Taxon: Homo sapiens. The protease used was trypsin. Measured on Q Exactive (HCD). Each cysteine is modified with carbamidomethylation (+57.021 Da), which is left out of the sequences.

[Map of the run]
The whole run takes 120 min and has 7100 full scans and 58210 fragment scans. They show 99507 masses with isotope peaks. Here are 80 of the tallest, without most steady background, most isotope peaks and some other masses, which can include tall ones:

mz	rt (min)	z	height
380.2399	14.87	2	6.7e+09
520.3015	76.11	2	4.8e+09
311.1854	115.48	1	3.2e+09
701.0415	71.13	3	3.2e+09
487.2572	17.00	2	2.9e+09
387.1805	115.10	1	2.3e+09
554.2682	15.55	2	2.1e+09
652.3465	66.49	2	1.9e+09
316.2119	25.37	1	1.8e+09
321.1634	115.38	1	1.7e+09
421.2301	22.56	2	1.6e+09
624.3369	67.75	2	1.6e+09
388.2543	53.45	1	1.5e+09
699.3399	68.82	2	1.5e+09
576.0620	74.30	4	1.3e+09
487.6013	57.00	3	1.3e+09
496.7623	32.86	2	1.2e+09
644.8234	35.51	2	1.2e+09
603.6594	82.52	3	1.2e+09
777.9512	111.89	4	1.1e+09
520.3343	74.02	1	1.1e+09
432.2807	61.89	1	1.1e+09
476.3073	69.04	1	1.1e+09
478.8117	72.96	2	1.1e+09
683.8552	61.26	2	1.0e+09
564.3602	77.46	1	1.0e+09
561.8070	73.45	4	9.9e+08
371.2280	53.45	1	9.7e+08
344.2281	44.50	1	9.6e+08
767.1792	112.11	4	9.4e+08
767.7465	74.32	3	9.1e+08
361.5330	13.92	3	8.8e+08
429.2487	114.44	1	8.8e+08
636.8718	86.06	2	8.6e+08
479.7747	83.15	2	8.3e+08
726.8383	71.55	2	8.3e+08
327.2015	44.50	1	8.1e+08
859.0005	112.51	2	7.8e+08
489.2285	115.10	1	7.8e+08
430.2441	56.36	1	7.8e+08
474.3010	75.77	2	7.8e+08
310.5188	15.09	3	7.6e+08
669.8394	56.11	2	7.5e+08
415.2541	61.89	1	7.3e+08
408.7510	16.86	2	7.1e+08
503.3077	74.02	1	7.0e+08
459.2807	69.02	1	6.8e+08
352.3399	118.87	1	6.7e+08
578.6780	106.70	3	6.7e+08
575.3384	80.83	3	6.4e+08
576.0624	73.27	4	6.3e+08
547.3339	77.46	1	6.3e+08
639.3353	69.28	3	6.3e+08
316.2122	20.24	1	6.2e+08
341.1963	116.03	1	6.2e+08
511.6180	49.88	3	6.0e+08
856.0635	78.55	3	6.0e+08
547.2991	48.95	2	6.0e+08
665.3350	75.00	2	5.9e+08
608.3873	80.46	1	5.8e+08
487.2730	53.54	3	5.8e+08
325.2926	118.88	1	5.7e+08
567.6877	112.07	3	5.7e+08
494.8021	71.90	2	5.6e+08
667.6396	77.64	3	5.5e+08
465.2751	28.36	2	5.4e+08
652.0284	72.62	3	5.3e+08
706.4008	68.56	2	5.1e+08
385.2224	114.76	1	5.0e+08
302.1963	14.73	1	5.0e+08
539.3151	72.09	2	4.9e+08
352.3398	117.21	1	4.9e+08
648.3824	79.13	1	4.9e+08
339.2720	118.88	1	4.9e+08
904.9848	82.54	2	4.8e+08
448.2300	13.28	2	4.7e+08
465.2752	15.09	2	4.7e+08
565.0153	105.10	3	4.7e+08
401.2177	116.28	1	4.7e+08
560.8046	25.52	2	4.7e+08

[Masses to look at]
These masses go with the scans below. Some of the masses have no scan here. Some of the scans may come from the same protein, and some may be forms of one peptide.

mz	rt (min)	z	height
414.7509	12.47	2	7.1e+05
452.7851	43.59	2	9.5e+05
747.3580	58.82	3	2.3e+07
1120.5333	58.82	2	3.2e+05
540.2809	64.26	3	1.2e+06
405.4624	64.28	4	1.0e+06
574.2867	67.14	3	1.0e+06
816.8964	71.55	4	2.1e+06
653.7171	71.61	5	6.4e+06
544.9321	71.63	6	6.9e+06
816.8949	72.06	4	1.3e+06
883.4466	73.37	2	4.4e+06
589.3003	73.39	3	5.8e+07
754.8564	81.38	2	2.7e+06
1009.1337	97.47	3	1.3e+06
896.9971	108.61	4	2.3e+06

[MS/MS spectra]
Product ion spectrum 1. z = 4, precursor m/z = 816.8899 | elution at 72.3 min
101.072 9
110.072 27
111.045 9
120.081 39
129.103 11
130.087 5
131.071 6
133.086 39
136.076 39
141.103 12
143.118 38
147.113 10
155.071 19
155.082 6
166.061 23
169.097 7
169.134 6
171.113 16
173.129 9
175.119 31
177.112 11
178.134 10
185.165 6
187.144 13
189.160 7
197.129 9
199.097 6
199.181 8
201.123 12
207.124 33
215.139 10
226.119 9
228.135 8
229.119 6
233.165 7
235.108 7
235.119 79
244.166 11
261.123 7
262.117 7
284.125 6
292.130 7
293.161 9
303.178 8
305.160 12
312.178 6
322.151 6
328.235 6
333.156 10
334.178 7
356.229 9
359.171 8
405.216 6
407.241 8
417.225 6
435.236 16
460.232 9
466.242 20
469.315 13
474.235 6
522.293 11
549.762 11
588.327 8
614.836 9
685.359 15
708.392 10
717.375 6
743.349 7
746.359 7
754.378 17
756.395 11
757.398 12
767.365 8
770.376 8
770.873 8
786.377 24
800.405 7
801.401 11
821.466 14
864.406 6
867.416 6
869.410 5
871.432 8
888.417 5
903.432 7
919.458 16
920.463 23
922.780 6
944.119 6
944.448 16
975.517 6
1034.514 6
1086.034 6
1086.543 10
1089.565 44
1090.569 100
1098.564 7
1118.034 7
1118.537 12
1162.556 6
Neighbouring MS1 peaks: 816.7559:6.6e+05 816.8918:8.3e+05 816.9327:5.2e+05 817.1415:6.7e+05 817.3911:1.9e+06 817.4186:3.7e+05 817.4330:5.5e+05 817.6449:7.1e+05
Fragment ions: 120.08 (imm. F), 136.08 (imm. Y), 175.12 (y1), 110.07 (imm. H), 786.38 (y12++), 754.38 (y12-CH4SO++), 435.24 (b4), 944.45 (y25+++ isotope), 201.12 (b2), 757.40 (b8), 1118.54 (y18++ isotope), 549.76 (y8++), 1086.54 (y18-CH4SO++ isotope), 333.16 (FNA internal), 460.23 (PHPAG internal), 226.12 (PAG internal), 293.16 (b6-H2O++), 173.13 (a2), 871.43 (y14-CH4SO++), 588.33 (y4), 407.24 (a4), 359.17 (PFN internal), 800.41 (y6-CH4SO), 903.43 (y14++), 1118.03 (y18++), 944.12 (y25+++), 417.23 (b4-H2O), 717.38 (y5), 1086.03 (y18-CH4SO++), 1034.51 (y8-CH4SO), 284.13 (PGE internal), 864.41 (y6), 322.15 (SPH internal), 474.24 (PYVN internal)
Top candidate: LSPHPAGPGESPFNAPHPYVNPHM(+15.99)EHYLR
Confidence in the match: probable
Source protein: Zinc finger protein GLI2 (GLI2, P10070)

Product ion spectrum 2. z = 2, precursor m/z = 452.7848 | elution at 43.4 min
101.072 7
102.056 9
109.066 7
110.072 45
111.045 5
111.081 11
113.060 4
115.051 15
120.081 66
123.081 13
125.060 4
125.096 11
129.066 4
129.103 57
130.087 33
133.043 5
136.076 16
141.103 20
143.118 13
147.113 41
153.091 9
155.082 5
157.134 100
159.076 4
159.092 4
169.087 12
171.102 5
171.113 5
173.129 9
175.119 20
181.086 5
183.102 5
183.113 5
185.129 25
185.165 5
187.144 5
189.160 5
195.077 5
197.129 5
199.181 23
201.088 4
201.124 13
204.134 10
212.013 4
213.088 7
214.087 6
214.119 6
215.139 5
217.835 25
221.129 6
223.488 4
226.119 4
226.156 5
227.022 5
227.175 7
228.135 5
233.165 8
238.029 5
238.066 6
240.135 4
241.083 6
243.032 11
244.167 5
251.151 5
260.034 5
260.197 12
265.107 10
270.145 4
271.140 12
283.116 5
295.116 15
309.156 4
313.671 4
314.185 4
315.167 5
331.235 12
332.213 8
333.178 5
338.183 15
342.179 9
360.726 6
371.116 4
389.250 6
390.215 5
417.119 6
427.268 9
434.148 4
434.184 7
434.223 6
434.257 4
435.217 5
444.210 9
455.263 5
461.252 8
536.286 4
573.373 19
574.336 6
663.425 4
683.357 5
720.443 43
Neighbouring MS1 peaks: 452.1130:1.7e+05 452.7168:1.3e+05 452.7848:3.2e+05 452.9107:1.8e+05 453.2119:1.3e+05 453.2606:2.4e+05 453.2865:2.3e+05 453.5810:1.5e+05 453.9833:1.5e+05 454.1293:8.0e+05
Fragment ions: 157.13 (a2), 120.08 (imm. F), 129.10 (y1-H2O), 720.44 (y5), 147.11 (y1), 130.09 (y1-NH3), 185.13 (b2), 573.37 (y4), 260.20 (y2), 331.24 (y3), 427.27 (K(+114.04)AL internal), 461.25 (FK(+114.04)A internal), 574.34 (b4), 360.73 (y5++), 314.19 (b3-H2O)
Top candidate: ALFK(+114.04)ALK
Confidence in the match: secure
Source protein: Ribonuclease SLFN12 (SLFN12, Q8IYM2)

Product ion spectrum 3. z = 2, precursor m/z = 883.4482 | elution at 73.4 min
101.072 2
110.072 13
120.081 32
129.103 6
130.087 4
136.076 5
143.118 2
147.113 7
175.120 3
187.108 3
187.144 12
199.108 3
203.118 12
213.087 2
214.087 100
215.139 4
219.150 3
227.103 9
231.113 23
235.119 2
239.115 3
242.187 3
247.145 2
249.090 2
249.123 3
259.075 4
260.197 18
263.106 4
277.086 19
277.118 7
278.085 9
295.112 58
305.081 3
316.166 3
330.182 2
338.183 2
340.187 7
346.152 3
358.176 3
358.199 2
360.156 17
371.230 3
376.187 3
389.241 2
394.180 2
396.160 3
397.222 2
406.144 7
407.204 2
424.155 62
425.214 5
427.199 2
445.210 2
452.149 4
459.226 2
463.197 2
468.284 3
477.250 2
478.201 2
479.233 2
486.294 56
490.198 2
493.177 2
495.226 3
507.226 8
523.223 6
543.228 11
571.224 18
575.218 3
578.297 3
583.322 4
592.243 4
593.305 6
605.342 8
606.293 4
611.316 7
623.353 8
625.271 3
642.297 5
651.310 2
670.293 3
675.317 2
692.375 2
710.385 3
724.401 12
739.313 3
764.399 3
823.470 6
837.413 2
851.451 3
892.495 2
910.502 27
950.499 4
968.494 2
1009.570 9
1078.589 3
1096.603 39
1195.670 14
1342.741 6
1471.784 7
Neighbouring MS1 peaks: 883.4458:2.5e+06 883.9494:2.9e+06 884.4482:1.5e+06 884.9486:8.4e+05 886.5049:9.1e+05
Fragment ions: 424.16 (b3), 295.11 (b2), 486.29 (y4), 1096.60 (y10), 120.08 (imm. F), 910.50 (y8), 231.11 (b2-CH4SO), 277.09 (M(+15.99)E internal), 260.20 (y2), 571.22 (b4), 360.16 (b3-CH4SO), 1195.67 (y11), 110.07 (imm. H), 724.40 (y6), 543.23 (a4), 227.10 (PE internal), 1009.57 (y9), 507.23 (b4-CH4SO), 623.35 (y5), 605.34 (y5-H2O), 340.19 (PEL internal), 1471.78 (y13), 277.12 (EF internal), 406.14 (b3-H2O), 147.11 (y1), 523.22 (M(+15.99)EFV internal), 129.10 (y1-H2O), 1342.74 (y12), 823.47 (y7), 642.30 (a5), 425.21 (SVTH internal), 259.08 (M(+15.99)E-H2O internal), 130.09 (y1-NH3), 606.29 (b5-CH4SO), 249.12 (EF-CO internal), 396.16 (a3), 242.19 (y2-H2O), 1078.59 (y10-H2O), 851.45 (precursor-CH4SO++), 358.18 (EFV-H2O internal), 376.19 (EFV internal), 371.23 (y3-H2O), 187.11 (VS internal), 739.31 (b6-H2O), 199.11 (PE-CO internal), 239.12 (TH internal), 468.28 (y4-H2O), 219.15 (FV-CO internal), 670.29 (b5), 235.12 (HP internal), 247.15 (FV internal), 477.25 (HPEL internal), 389.24 (y3), 249.09 (M(+15.99)E-CO internal), 892.50 (y8-H2O), 338.18 (VTH internal)
Top candidate: FM(+15.99)EFVSVSVTHPELK
Confidence in the match: secure
Source protein: Endoplasmic reticulum aminopeptidase 1 (ERAP1, Q9NZ08)

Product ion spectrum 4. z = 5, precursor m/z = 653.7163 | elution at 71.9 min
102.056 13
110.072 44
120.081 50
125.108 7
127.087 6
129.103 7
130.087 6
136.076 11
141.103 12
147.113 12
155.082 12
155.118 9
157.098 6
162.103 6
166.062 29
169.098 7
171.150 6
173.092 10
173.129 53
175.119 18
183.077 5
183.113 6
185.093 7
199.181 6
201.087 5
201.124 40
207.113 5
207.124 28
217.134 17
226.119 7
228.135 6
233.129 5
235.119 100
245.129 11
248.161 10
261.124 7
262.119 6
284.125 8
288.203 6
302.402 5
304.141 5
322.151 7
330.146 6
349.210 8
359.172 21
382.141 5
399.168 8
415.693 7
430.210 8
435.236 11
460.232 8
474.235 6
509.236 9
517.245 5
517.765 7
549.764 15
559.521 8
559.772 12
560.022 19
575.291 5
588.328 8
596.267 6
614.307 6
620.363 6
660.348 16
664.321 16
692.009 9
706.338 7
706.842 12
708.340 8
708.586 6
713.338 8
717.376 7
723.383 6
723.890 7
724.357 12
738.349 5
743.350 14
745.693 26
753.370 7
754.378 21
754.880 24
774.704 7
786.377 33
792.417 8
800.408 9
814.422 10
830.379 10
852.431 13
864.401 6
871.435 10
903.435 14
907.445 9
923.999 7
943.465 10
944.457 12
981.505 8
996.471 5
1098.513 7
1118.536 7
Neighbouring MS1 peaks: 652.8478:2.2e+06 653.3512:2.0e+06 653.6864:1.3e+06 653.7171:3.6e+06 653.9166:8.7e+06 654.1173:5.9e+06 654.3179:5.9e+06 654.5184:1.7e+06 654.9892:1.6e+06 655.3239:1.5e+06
Same neutral mass as scan 1, at another charge and at about the same time. Shared peaks include that scan's b4, y1, y4, y5, y6, y8++, y12++ and y14++.
Fragment ions: 173.13 (a2), 120.08 (imm. F), 110.07 (imm. H), 201.12 (b2), 786.38 (y12++), 745.69 (y18+++), 754.88 (y12-CH4SO++ isotope), 359.17 (PFN internal), 754.38 (y12-CH4SO++), 175.12 (y1), 664.32 (y16+++), 660.35 (b7), 549.76 (y8++), 903.44 (y14++), 102.06 (imm. E), 435.24 (b4), 136.08 (imm. Y), 871.44 (y14-CH4SO++), 943.47 (b10), 814.42 (b9), 509.24 (PAGPGE internal), 800.41 (y6-CH4SO), 713.34 (y17+++), 460.23 (PHPAG internal), 430.21 (PFNA internal), 588.33 (y4), 284.13 (PGE internal), 774.70 (y19+++), 717.38 (y5), 517.77 (y8-CH4SO++), 226.12 (PAG internal), 1098.51 (y8), 322.15 (SPH internal), 474.24 (PYVN internal), 864.40 (y6), 183.11 (b2-H2O), 288.20 (y2), 304.14 (SPH-H2O internal)
Top candidate: LSPHPAGPGESPFNAPHPYVNPHM(+15.99)EHYLR
Confidence in the match: secure
Source protein: Zinc finger protein GLI2 (GLI2, P10070)

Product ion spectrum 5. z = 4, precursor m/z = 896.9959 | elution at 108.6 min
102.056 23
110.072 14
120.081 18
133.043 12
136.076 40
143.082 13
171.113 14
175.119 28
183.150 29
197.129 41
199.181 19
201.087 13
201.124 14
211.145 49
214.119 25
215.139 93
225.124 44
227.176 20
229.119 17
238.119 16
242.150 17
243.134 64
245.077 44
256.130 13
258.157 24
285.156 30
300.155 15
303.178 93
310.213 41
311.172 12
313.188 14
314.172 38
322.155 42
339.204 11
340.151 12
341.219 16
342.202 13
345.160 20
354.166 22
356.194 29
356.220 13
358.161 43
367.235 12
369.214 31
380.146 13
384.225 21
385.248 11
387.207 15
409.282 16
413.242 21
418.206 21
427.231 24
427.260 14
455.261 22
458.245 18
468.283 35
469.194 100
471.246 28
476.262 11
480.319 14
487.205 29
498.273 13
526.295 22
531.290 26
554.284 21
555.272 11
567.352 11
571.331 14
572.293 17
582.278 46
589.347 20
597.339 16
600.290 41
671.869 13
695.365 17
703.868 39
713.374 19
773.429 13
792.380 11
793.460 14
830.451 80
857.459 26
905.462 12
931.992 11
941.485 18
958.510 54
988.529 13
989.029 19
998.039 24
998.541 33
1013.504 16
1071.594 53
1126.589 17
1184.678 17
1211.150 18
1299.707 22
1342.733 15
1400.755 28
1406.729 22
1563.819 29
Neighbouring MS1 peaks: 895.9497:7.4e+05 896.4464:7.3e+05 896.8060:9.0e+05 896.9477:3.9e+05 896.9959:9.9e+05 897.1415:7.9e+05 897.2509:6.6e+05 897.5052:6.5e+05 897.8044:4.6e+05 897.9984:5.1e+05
Fragment ions: 322.16 (y2), 703.87 (y12++), 468.28 (b5), 998.54 (y17++ isotope), 369.21 (b4), 175.12 (y1), 857.46 (y7), 258.16 (y2-CH4SO), 998.04 (y17++), 1406.73 (y12), 989.03 (y17-H2O++), 1211.15 (y22++), 120.08 (imm. F), 341.22 (a4), 238.12 (b3-H2O), 1342.73 (y12-CH4SO), 110.07 (imm. H), 793.46 (y7-CH4SO), 256.13 (b3), 671.87 (y12-CH4SO++), 567.35 (b6)
Top candidate: ASPLVVAAAAAAAVAAQGVPQHLLPPFHAPLPIDM(+15.99)R via the M+1 peak
Confidence in the match: probable
Source protein: Zinc finger protein GLI2 (GLI2, P10070)

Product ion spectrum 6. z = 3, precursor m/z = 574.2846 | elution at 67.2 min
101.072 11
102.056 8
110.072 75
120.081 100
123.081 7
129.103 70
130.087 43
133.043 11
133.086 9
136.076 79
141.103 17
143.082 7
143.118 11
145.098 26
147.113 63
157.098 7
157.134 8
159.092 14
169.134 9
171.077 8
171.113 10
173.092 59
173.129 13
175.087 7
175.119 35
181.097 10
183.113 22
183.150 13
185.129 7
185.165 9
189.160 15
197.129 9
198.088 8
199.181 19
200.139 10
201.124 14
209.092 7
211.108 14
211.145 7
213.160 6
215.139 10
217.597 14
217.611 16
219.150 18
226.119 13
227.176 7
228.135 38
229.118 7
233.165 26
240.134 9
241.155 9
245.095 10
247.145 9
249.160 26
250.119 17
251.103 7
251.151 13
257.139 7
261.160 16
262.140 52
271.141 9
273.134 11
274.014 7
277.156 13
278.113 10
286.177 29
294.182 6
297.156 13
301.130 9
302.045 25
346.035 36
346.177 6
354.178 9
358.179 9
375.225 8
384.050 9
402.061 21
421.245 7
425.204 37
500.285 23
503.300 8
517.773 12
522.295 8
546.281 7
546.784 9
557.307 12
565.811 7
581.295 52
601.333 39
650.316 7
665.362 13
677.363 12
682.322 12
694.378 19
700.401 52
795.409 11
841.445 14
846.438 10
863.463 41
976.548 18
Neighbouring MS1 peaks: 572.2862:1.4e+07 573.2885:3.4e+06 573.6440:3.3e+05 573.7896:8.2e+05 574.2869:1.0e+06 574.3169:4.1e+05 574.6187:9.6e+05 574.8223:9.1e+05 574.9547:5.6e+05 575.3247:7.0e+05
Fragment ions: 120.08 (imm. F), 136.08 (imm. Y), 129.10 (y1-H2O), 147.11 (y1), 581.30 (y5), 262.14 (y2), 130.09 (y1-NH3), 228.14 (b2), 425.20 (y3), 694.38 (y6), 841.45 (y7), 211.11 (b2-NH3), 133.04 (imm. C(cam)), 200.14 (a2), 503.30 (K(+114.04)FL internal)
Top candidate: INYSCK(+114.04)FLGVYDK
Confidence in the match: secure
Source protein: Ribonuclease SLFN12 (SLFN12, Q8IYM2)
Probably mixed in: TALYVTPLDR [z=2] - 173.09 (b2), 175.12 (y1), 286.18 (b3), 500.29 (y4), 601.33 (y5), 700.40 (y6), 863.46 (y7), 976.55 (y8)

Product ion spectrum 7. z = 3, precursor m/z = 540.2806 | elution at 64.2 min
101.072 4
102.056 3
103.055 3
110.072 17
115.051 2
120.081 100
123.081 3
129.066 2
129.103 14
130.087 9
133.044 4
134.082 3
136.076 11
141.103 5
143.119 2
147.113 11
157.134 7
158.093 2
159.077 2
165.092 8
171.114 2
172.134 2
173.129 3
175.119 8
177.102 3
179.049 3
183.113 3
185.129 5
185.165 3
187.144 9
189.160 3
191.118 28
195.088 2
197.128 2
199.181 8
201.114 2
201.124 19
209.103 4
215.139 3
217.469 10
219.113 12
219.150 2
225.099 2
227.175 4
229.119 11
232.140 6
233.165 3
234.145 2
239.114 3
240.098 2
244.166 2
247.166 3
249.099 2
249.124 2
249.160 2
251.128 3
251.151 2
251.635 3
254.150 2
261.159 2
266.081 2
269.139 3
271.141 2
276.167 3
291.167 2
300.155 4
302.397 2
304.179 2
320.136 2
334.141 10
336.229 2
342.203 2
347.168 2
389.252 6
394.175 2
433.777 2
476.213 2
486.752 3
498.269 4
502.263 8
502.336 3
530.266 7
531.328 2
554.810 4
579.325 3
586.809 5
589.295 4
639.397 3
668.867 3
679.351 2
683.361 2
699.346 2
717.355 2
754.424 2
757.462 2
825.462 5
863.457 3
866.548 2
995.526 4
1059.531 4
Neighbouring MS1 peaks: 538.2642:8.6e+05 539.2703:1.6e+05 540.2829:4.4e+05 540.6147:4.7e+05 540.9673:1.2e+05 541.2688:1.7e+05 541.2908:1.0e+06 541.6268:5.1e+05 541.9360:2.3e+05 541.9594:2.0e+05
Fragment ions: 120.08 (imm. F), 191.12 (a2), 201.12 (LS internal), 110.07 (imm. H), 129.10 (y1-H2O), 219.11 (b2), 229.12 (DI internal), 147.11 (y1), 334.14 (b3), 130.09 (y1-NH3), 199.18 (IL-CO internal), 530.27 (y8++), 389.25 (y2), 586.81 (y9++), 825.46 (y6), 1059.53 (y8), 300.16 (ADI internal), 995.53 (y8-CH4SO), 498.27 (y8-CH4SO++), 227.18 (IL internal), 554.81 (y9-CH4SO++), 502.34 (y3), 486.75 (y7++), 639.40 (y4), 183.11 (LS-H2O internal), 173.13 (LS-CO internal), 342.20 (DIL internal), 251.15 (HL internal), 754.42 (y5)
Top candidate: FADILSM(+15.99)ADHLK(+114.04)K
Confidence in the match: secure
Source protein: F-box only protein 30 (FBXO30, Q8TB52)

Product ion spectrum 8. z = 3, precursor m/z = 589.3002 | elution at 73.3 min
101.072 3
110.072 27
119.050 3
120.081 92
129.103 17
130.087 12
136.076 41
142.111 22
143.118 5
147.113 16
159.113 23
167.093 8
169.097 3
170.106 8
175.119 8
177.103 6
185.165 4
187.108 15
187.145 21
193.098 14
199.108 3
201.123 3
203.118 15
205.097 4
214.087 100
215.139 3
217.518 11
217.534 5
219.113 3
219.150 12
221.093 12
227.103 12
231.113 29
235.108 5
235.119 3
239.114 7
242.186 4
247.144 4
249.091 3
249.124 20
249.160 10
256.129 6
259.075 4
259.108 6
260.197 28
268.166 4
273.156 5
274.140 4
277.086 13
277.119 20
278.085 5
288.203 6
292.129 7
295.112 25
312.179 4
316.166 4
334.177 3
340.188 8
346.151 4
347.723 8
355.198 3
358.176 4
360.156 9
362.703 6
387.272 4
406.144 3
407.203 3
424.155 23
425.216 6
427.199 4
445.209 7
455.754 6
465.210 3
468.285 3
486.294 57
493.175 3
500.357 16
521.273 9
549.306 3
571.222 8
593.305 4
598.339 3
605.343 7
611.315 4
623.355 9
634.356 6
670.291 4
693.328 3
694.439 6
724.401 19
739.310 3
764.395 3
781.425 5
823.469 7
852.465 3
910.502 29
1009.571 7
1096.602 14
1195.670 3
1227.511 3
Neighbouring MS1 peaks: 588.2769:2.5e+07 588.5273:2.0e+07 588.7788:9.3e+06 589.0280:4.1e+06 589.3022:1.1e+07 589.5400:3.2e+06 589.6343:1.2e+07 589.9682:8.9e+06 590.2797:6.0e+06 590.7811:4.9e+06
Same neutral mass as scan 3, at another charge and at about the same time. Shared peaks include that scan's y4, y5, y6, y7, y8, y9, y10 and y11.
Fragment ions: 120.08 (imm. F), 486.29 (y4), 231.11 (b2-CH4SO), 910.50 (y8), 260.20 (y2), 110.07 (imm. H), 295.11 (b2), 424.16 (b3), 724.40 (y6), 129.10 (y1-H2O), 147.11 (y1), 1096.60 (y10), 130.09 (y1-NH3), 360.16 (b3-CH4SO), 623.36 (y5), 571.22 (b4), 340.19 (PEL internal), 1009.57 (y9), 823.47 (y7), 605.34 (y5-H2O), 455.75 (y8++), 425.22 (SVTH internal), 256.13 (SVS-H2O internal), 362.70 (y6++), 670.29 (b5), 312.18 (y5++), 242.19 (y2-H2O), 316.17 (FVS-H2O internal), 274.14 (SVS internal), 1195.67 (y11), 465.21 (THPE internal), 334.18 (FVS internal), 406.14 (b3-H2O), 598.34 (y11++), 468.29 (y4-H2O), 693.33 (b6-CH4SO), 739.31 (b6-H2O)
Top candidate: FM(+15.99)EFVSVSVTHPELK
Confidence in the match: secure
Source protein: Endoplasmic reticulum aminopeptidase 1 (ERAP1, Q9NZ08)

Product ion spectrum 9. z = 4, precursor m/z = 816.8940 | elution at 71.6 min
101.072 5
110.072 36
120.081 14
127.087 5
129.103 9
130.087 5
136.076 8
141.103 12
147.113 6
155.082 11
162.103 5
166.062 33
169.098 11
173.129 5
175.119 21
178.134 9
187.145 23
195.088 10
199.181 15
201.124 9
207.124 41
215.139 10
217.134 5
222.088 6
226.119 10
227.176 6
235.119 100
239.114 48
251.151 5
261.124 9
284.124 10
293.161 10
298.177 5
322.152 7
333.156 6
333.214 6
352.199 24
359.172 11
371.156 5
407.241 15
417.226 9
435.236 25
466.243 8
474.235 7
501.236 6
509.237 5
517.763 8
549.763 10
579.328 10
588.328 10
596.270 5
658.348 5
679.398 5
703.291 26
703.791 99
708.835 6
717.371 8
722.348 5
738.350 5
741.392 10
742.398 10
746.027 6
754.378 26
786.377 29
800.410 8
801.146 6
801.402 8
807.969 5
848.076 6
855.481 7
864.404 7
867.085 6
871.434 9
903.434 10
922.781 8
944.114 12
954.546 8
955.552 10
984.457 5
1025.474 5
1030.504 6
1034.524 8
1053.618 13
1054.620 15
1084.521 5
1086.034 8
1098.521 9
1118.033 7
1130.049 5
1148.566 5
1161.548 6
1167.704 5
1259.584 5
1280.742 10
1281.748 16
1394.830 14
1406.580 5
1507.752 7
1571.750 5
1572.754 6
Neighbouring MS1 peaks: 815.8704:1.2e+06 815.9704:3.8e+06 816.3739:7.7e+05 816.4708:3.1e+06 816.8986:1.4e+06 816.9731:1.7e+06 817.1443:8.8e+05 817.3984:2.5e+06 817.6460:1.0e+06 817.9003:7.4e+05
The same neutral mass as scan 4, at another charge and at about the same time. Shared peaks include that scan's y1, y4, y5, y6, y8, y8++, y12++ and y14++.
Fragment ions: 110.07 (imm. H), 786.38 (y12++), 754.38 (y12-CH4SO++), 435.24 (b4), 175.12 (y1), 407.24 (a4), 120.08 (imm. F), 944.11 (y25+++), 359.17 (PFN internal), 226.12 (PAG internal), 293.16 (b6-H2O++), 588.33 (y4), 903.43 (y14++), 549.76 (y8++), 284.12 (PGE internal), 201.12 (b2), 417.23 (b4-H2O), 1098.52 (y8), 871.43 (y14-CH4SO++), 800.41 (y6-CH4SO), 136.08 (imm. Y), 717.37 (y5), 1086.03 (y18-CH4SO++), 1034.52 (y8-CH4SO), 517.76 (y8-CH4SO++), 474.24 (PYVN internal), 1118.03 (y18++), 864.40 (y6), 322.15 (SPH internal), 1507.75 (y12-CH4SO), 1030.50 (b11), 1572.75 (y12 isotope), 501.24 (y7++), 1161.55 (y19++), 333.16 (FNA internal), 1571.75 (y12), 509.24 (PAGPGE internal), 298.18 (b3), 371.16 (PGES internal), 1148.57 (y9-CH4SO), 173.13 (a2)
Top candidate: LSPHPAGPGESPFNAPHPYVNPHM(+15.99)EHYLR
Confidence in the match: probable
Source protein: Zinc finger protein GLI2 (GLI2, P10070)

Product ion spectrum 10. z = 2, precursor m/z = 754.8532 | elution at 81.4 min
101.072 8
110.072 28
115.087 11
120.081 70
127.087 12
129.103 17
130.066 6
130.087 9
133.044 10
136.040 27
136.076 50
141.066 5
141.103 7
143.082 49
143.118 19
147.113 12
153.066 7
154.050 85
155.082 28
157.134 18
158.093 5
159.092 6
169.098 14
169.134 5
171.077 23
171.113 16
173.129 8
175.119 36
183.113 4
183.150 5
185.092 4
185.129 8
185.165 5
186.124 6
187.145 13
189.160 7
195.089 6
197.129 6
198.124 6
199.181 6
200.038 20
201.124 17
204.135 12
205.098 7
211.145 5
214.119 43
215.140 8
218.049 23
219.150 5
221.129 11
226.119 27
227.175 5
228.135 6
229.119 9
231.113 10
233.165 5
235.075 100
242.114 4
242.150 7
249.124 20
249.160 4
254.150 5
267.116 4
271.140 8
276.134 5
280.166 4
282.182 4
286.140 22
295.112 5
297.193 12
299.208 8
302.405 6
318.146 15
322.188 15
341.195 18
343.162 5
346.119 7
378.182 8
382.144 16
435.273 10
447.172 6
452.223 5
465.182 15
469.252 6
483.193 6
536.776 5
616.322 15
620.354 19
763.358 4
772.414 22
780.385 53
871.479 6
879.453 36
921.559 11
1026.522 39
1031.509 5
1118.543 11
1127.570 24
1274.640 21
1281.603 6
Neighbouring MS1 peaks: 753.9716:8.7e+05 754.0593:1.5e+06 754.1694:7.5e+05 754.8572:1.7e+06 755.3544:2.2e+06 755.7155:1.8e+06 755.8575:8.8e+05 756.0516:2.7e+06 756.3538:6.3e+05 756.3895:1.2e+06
Fragment ions: 235.08 (b2), 120.08 (imm. F), 780.39 (y6), 1026.52 (y8), 879.45 (y7), 175.12 (y1), 1127.57 (y9), 171.08 (b2-CH4SO), 1274.64 (y10), 620.35 (y5), 382.14 (b3), 318.15 (b3-CH4SO), 465.18 (b4-H2O), 322.19 (y2), 133.04 (imm. C(cam)), 435.27 (y3), 101.07 (imm. Q), 346.12 (CGQ internal), 483.19 (b4), 158.09 (y1-NH3), 763.36 (y6-NH3)
Top candidate: SM(+15.99)FTFVCGQLFR
Confidence in the match: secure
Source protein: F-box only protein 30 (FBXO30, Q8TB52)

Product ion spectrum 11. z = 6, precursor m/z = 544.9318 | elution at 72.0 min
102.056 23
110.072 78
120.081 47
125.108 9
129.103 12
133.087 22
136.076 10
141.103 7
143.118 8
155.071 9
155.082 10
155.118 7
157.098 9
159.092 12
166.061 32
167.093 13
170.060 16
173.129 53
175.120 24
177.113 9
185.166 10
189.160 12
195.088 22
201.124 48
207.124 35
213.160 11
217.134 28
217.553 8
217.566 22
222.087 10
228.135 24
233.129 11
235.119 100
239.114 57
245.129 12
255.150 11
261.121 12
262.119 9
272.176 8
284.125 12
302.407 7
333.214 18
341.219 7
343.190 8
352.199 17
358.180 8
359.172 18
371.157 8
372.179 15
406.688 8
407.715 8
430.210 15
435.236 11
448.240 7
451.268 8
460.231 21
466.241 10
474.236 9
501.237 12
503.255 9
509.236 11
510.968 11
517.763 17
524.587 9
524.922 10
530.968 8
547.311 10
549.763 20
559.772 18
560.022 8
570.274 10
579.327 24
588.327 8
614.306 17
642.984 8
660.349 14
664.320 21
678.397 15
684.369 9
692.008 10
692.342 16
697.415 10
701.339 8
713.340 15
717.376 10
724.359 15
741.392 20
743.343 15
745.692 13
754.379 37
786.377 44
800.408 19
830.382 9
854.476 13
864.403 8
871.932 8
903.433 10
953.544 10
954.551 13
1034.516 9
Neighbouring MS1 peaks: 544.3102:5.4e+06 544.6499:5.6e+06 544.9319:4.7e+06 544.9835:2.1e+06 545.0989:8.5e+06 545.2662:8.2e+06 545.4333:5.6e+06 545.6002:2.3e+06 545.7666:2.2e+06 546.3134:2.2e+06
The same neutral mass as scan 9, at another charge and at about the same time. Shared peaks include that scan's y1, y4, y5, y6, y7++, y8++, y12++ and y14++.
Fragment ions: 110.07 (imm. H), 173.13 (a2), 201.12 (b2), 120.08 (imm. F), 786.38 (y12++), 754.38 (y12-CH4SO++), 175.12 (y1), 102.06 (imm. E), 460.23 (PHPAG internal), 664.32 (y16+++), 549.76 (y8++), 800.41 (y6-CH4SO), 359.17 (PFN internal), 517.76 (y8-CH4SO++), 430.21 (PFNA internal), 713.34 (y17+++), 660.35 (b7), 745.69 (y18+++), 284.13 (PGE internal), 501.24 (y7++), 509.24 (PAGPGE internal), 435.24 (b4), 136.08 (imm. Y), 717.38 (y5), 903.43 (y14++), 524.92 (y12+++ isotope), 570.27 (y13+++), 1034.52 (y8-CH4SO), 474.24 (PYVN internal), 524.59 (y12+++), 451.27 (y3), 588.33 (y4), 864.40 (y6), 371.16 (PGES internal), 407.72 (b9++)
Top candidate: LSPHPAGPGESPFNAPHPYVNPHM(+15.99)EHYLR
Confidence in the match: secure
Source protein: Zinc finger protein GLI2 (GLI2, P10070)

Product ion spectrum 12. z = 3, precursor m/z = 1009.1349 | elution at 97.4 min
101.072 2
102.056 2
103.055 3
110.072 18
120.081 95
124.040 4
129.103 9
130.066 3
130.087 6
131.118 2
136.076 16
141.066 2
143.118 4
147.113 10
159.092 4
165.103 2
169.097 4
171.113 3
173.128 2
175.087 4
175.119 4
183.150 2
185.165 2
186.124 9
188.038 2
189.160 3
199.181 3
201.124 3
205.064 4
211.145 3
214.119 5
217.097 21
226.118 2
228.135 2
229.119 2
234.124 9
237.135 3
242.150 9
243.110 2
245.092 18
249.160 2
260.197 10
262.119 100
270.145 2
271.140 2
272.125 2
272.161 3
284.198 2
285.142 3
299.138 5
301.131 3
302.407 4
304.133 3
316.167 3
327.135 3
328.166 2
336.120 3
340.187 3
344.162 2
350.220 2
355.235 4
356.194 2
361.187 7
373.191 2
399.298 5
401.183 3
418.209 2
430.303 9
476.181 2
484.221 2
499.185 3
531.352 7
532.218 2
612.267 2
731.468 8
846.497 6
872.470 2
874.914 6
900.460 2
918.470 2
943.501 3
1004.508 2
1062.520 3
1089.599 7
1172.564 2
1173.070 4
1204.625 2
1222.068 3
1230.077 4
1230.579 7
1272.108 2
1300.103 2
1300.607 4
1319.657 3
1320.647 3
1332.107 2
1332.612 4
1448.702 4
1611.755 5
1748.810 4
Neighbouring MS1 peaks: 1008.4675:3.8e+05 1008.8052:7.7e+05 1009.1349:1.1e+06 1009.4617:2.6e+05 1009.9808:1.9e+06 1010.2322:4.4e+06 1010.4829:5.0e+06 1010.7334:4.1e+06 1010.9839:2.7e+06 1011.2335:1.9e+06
Fragment ions: 262.12 (b2), 120.08 (imm. F), 245.09 (b2-NH3), 110.07 (imm. H), 136.08 (imm. Y), 260.20 (y2), 147.11 (y1), 186.12 (NV-CO internal), 129.10 (y1-H2O), 430.30 (y4), 234.12 (a2), 731.47 (y7), 531.35 (y5), 1230.58 (y21++ isotope), 361.19 (b3), 1089.60 (y10), 846.50 (y8), 130.09 (y1-NH3), 874.91 (y15++), 1611.76 (y14), 214.12 (NV internal), 299.14 (YY-CO internal), 1173.07 (y20++ isotope), 1448.70 (y13), 1748.81 (y15), 1300.61 (y23-CH4SO++ isotope), 1332.61 (y23++ isotope), 1230.08 (y21++), 143.12 (GL-CO internal), 205.06 (GM(+15.99) internal), 159.09 (imm. W), 401.18 (b4-NH3), 499.19 (N(+0.98)GYY internal), 272.16 (LTG internal), 237.14 (VH internal), 1319.66 (y12), 304.13 (VGM(+15.99) internal), 336.12 (N(+0.98)GY internal), 171.11 (GL internal), 301.13 (HY internal), 327.14 (YY internal), 201.12 (SL internal), 1062.52 (y18++), 1172.56 (y20++), 1204.63 (y11), 1300.10 (y23-CH4SO++), 102.06 (imm. E), 418.21 (b4), 284.20 (GLL internal), 344.16 (b3-NH3), 173.13 (SL-CO internal), 350.22 (IVH internal), 271.14 (NVG internal), 1332.11 (y23++)
Top candidate: FNVGM(+15.99)N(+0.98)GYYIVHYEDDGWDSLTGLLK via the M+2 peak
Confidence in the match: probable
Source protein: Endoplasmic reticulum aminopeptidase 1 (ERAP1, Q9NZ08)

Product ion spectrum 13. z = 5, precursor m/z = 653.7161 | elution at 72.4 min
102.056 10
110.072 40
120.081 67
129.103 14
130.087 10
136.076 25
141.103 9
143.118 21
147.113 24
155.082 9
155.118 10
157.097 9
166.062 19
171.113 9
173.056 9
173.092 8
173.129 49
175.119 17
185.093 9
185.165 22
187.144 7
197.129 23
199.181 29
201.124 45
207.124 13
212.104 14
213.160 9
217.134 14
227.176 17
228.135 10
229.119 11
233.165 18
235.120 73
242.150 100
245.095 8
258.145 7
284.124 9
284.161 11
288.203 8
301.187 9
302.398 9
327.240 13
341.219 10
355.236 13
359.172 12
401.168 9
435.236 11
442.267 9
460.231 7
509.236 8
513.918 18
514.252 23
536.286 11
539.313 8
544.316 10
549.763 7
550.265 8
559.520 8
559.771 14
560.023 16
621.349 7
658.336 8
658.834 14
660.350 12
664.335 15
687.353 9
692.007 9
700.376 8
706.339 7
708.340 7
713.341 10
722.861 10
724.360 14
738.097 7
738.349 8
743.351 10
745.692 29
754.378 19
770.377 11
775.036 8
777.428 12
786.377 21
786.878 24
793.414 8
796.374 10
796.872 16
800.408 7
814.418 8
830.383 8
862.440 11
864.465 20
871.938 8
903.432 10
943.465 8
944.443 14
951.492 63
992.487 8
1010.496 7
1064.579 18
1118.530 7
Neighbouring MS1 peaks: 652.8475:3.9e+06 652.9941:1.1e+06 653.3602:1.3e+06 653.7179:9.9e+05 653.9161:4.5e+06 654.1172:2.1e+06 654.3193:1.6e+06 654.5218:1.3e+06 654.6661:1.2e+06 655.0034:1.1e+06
Same precursor as scan 4. The peaks in common include that scan's b10, y1, y2, y8++, y12++, y14++, y17+++ and y18+++.
Fragment ions: 120.08 (imm. F), 173.13 (a2), 201.12 (b2), 110.07 (imm. H), 745.69 (y18+++), 136.08 (imm. Y), 786.88 (y12++ isotope), 786.38 (y12++), 754.38 (y12-CH4SO++), 175.12 (y1), 212.10 (GPG internal), 359.17 (PFN internal), 660.35 (b7), 435.24 (b4), 903.43 (y14++), 713.34 (y17+++), 102.06 (imm. E), 284.12 (PGE internal), 943.47 (b10), 509.24 (PAGPGE internal), 814.42 (b9), 288.20 (y2), 550.27 (y8++ isotope), 460.23 (PHPAG internal), 549.76 (y8++), 800.41 (y6-CH4SO)
Top candidate: LSPHPAGPGESPFNAPHPYVNPHM(+15.99)EHYLR
Confidence in the match: probable
Source protein: Zinc finger protein GLI2 (GLI2, P10070)

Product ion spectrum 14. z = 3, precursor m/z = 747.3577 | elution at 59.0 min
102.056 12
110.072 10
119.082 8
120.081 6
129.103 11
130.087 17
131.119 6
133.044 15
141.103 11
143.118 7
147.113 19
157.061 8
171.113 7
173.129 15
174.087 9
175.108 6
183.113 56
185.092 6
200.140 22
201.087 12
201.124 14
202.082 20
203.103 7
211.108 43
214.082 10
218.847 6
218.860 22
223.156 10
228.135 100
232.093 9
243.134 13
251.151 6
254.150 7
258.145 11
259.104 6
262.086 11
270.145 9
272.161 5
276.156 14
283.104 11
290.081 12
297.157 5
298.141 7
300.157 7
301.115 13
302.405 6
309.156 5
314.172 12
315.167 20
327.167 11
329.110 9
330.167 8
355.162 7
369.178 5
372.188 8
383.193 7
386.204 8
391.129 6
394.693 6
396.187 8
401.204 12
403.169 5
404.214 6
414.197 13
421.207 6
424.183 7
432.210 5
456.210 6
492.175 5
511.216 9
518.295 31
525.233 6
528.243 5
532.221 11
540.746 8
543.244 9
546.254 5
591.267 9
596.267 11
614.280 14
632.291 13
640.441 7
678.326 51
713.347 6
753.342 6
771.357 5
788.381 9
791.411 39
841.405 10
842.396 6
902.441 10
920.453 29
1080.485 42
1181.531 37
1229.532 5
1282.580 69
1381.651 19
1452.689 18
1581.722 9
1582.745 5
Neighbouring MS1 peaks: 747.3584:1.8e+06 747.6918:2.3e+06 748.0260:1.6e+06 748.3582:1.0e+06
Fragment ions: 228.14 (b2), 1282.58 (y9), 183.11 (SL-H2O internal), 678.33 (y4), 211.11 (b2-NH3), 1080.49 (y7), 791.41 (y5), 1181.53 (y8), 518.30 (y3), 920.45 (y6), 200.14 (a2), 202.08 (NS internal), 315.17 (b3), 147.11 (y1), 1381.65 (y10), 1452.69 (y11), 130.09 (y1-NH3), 133.04 (imm. C(cam)), 173.13 (SL-CO internal), 276.16 (y2), 201.12 (SL internal), 243.13 (LE internal), 401.20 (SLEA internal), 290.08 (CE internal), 201.09 (EA internal), 102.06 (imm. E), 314.17 (LEA internal), 129.10 (y1-H2O), 258.15 (y2-H2O), 532.22 (CK(+114.04)E internal), 262.09 (TC internal), 841.41 (b9-H2O), 214.08 (SGS-H2O internal), 902.44 (y6-H2O), 174.09 (NS-CO internal), 788.38 (b8), 1581.72 (y12), 591.27 (y8++), 232.09 (SGS internal), 330.17 (SLE internal), 540.75 (y7++), 372.19 (b4), 355.16 (b4-NH3), 300.16 (EAV internal), 143.12 (AV-CO internal), 298.14 (b3-NH3), 203.10 (TT internal), 254.15 (AVT-H2O internal), 171.11 (AV internal), 391.13 (TCE internal), 842.40 (b9-NH3), 259.10 (NSG internal), 185.09 (TT-H2O internal), 175.11 (TT-CO internal), 272.16 (AVT internal), 771.36 (b8-NH3), 297.16 (b3-H2O), 492.18 (TTCE internal), 546.25 (b6), 528.24 (b6-H2O)
Top candidate: INSGSSLEAVTTCELCK(+114.04)EK
Confidence in the match: secure
Source protein: E3 ubiquitin-protein ligase MARCHF7 (MARCHF7, Q9H992)

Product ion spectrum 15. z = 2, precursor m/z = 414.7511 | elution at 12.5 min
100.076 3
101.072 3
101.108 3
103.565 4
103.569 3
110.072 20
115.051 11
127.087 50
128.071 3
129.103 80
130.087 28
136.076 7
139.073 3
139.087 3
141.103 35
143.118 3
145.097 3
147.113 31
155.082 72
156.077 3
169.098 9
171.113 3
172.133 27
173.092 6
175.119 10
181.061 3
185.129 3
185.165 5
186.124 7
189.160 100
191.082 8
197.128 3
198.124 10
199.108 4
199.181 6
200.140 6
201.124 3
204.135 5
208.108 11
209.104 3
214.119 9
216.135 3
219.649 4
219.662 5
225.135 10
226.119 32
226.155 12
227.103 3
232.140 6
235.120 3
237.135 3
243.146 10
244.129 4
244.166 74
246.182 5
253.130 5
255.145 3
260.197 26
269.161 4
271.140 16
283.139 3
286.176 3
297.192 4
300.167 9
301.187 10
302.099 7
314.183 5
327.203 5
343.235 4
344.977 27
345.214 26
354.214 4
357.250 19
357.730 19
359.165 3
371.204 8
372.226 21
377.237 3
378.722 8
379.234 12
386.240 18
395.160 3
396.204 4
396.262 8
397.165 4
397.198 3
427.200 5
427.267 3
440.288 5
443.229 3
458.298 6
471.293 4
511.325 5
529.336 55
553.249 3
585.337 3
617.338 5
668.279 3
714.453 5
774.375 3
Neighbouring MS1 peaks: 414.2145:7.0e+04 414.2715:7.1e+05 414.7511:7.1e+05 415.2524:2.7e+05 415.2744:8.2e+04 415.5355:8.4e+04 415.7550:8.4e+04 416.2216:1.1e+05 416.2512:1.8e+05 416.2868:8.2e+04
Fragment ions: 129.10 (y1-H2O), 244.17 (y2), 529.34 (y5), 147.11 (y1), 130.09 (y1-NH3), 345.21 (y3), 386.24 (y6++), 226.16 (y2-H2O), 300.17 (b2), 371.20 (b3), 458.30 (y4), 511.33 (y5-H2O), 440.29 (y4-H2O), 327.20 (y3-H2O), 585.34 (b5), 283.14 (b2-NH3), 286.18 (AIT internal), 427.27 (K(+114.04)AI internal), 377.24 (y6-H2O++), 101.11 (imm. K)
Top candidate: GK(+114.04)AITPK
Confidence in the match: probable
Source protein: Histone-lysine N-methyltransferase SUV39H2 (SUV39H2, Q9H5I1)

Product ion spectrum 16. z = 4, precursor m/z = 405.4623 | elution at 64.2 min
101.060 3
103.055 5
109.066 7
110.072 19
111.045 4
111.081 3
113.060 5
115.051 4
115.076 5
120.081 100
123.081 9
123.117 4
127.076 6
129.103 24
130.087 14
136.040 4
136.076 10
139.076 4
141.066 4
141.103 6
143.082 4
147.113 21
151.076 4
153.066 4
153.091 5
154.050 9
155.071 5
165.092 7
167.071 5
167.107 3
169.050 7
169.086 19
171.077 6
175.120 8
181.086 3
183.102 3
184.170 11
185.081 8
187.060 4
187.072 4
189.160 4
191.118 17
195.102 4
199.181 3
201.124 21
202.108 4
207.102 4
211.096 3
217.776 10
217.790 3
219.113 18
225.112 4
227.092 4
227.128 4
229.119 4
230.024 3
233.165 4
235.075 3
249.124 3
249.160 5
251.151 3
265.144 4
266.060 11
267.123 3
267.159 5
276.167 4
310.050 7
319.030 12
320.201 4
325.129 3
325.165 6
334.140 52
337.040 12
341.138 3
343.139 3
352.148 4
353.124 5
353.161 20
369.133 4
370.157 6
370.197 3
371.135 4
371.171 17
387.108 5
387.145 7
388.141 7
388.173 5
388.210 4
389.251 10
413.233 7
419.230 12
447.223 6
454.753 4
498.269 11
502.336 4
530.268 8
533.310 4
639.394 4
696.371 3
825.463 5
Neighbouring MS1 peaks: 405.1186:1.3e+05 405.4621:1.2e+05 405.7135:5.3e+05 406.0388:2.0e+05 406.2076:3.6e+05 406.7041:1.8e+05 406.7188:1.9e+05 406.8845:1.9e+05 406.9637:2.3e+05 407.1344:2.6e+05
The same neutral mass as scan 7, in a different charge state and at about the same time. Recurring here: scan 7's b2, b3, y1, y2, y3, y4, y6 and y8++.
Fragment ions: 120.08 (imm. F), 334.14 (b3), 129.10 (y1-H2O), 147.11 (y1), 110.07 (imm. H), 219.11 (b2), 191.12 (a2), 130.09 (y1-NH3), 419.23 (a4), 498.27 (y8-CH4SO++), 389.25 (y2), 530.27 (y8++), 413.23 (y6++), 447.22 (b4), 825.46 (y6), 639.39 (y4), 320.20 (y4++), 502.34 (y3)
Top candidate: FADILSM(+15.99)ADHLK(+114.04)K
Confidence in the match: secure
Source protein: F-box only protein 30 (FBXO30, Q8TB52)

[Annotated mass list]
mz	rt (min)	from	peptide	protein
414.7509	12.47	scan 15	GK(+114.04)AITPK	SUV39H2
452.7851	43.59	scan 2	ALFK(+114.04)ALK	SLFN12
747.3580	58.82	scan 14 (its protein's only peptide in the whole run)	INSGSSLEAVTTCELCK(+114.04)EK	MARCHF7 (rests on one peptide)
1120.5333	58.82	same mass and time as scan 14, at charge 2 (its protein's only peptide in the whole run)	INSGSSLEAVTTCELCK(+114.04)EK	MARCHF7 (rests on one peptide)
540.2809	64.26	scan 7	FADILSM(+15.99)ADHLK(+114.04)K	FBXO30
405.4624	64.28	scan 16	FADILSM(+15.99)ADHLK(+114.04)K	FBXO30
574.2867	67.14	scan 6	INYSCK(+114.04)FLGVYDK	SLFN12
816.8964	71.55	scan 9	LSPHPAGPGESPFNAPHPYVNPHM(+15.99)EHYLR	GLI2
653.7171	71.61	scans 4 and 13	LSPHPAGPGESPFNAPHPYVNPHM(+15.99)EHYLR	GLI2
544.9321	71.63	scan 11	LSPHPAGPGESPFNAPHPYVNPHM(+15.99)EHYLR	GLI2
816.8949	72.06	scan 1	LSPHPAGPGESPFNAPHPYVNPHM(+15.99)EHYLR	GLI2
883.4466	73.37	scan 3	FM(+15.99)EFVSVSVTHPELK	ERAP1
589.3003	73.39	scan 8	FM(+15.99)EFVSVSVTHPELK	ERAP1
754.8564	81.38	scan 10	SM(+15.99)FTFVCGQLFR	FBXO30
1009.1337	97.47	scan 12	FNVGM(+15.99)N(+0.98)GYYIVHYEDDGWDSLTGLLK via the M+2 peak	ERAP1
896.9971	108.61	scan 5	ASPLVVAAAAAAAVAAQGVPQHLLPPFHAPLPIDM(+15.99)R via the M+1 peak	GLI2

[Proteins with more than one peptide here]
- Scans 1, 4, 5, 9, 11 and 13: 2 peptides of Zinc finger protein GLI2 (GLI2, P10070). These scans cover residues 32-67 and 103-131 of its 1586 residues.
- Scans 2 and 6: 2 peptides of Ribonuclease SLFN12 (SLFN12, Q8IYM2). These scans cover residues 283-295 and 533-539 of its 578 residues.
- Scans 3, 8 and 12: 2 peptides of Endoplasmic reticulum aminopeptidase 1 (ERAP1, Q9NZ08). These scans cover residues 381-395 and 600-625 of its 941 residues.
- Scans 7, 10 and 16: 2 peptides of F-box only protein 30 (FBXO30, Q8TB52). These scans cover residues 517-528 and 694-706 of its 745 residues.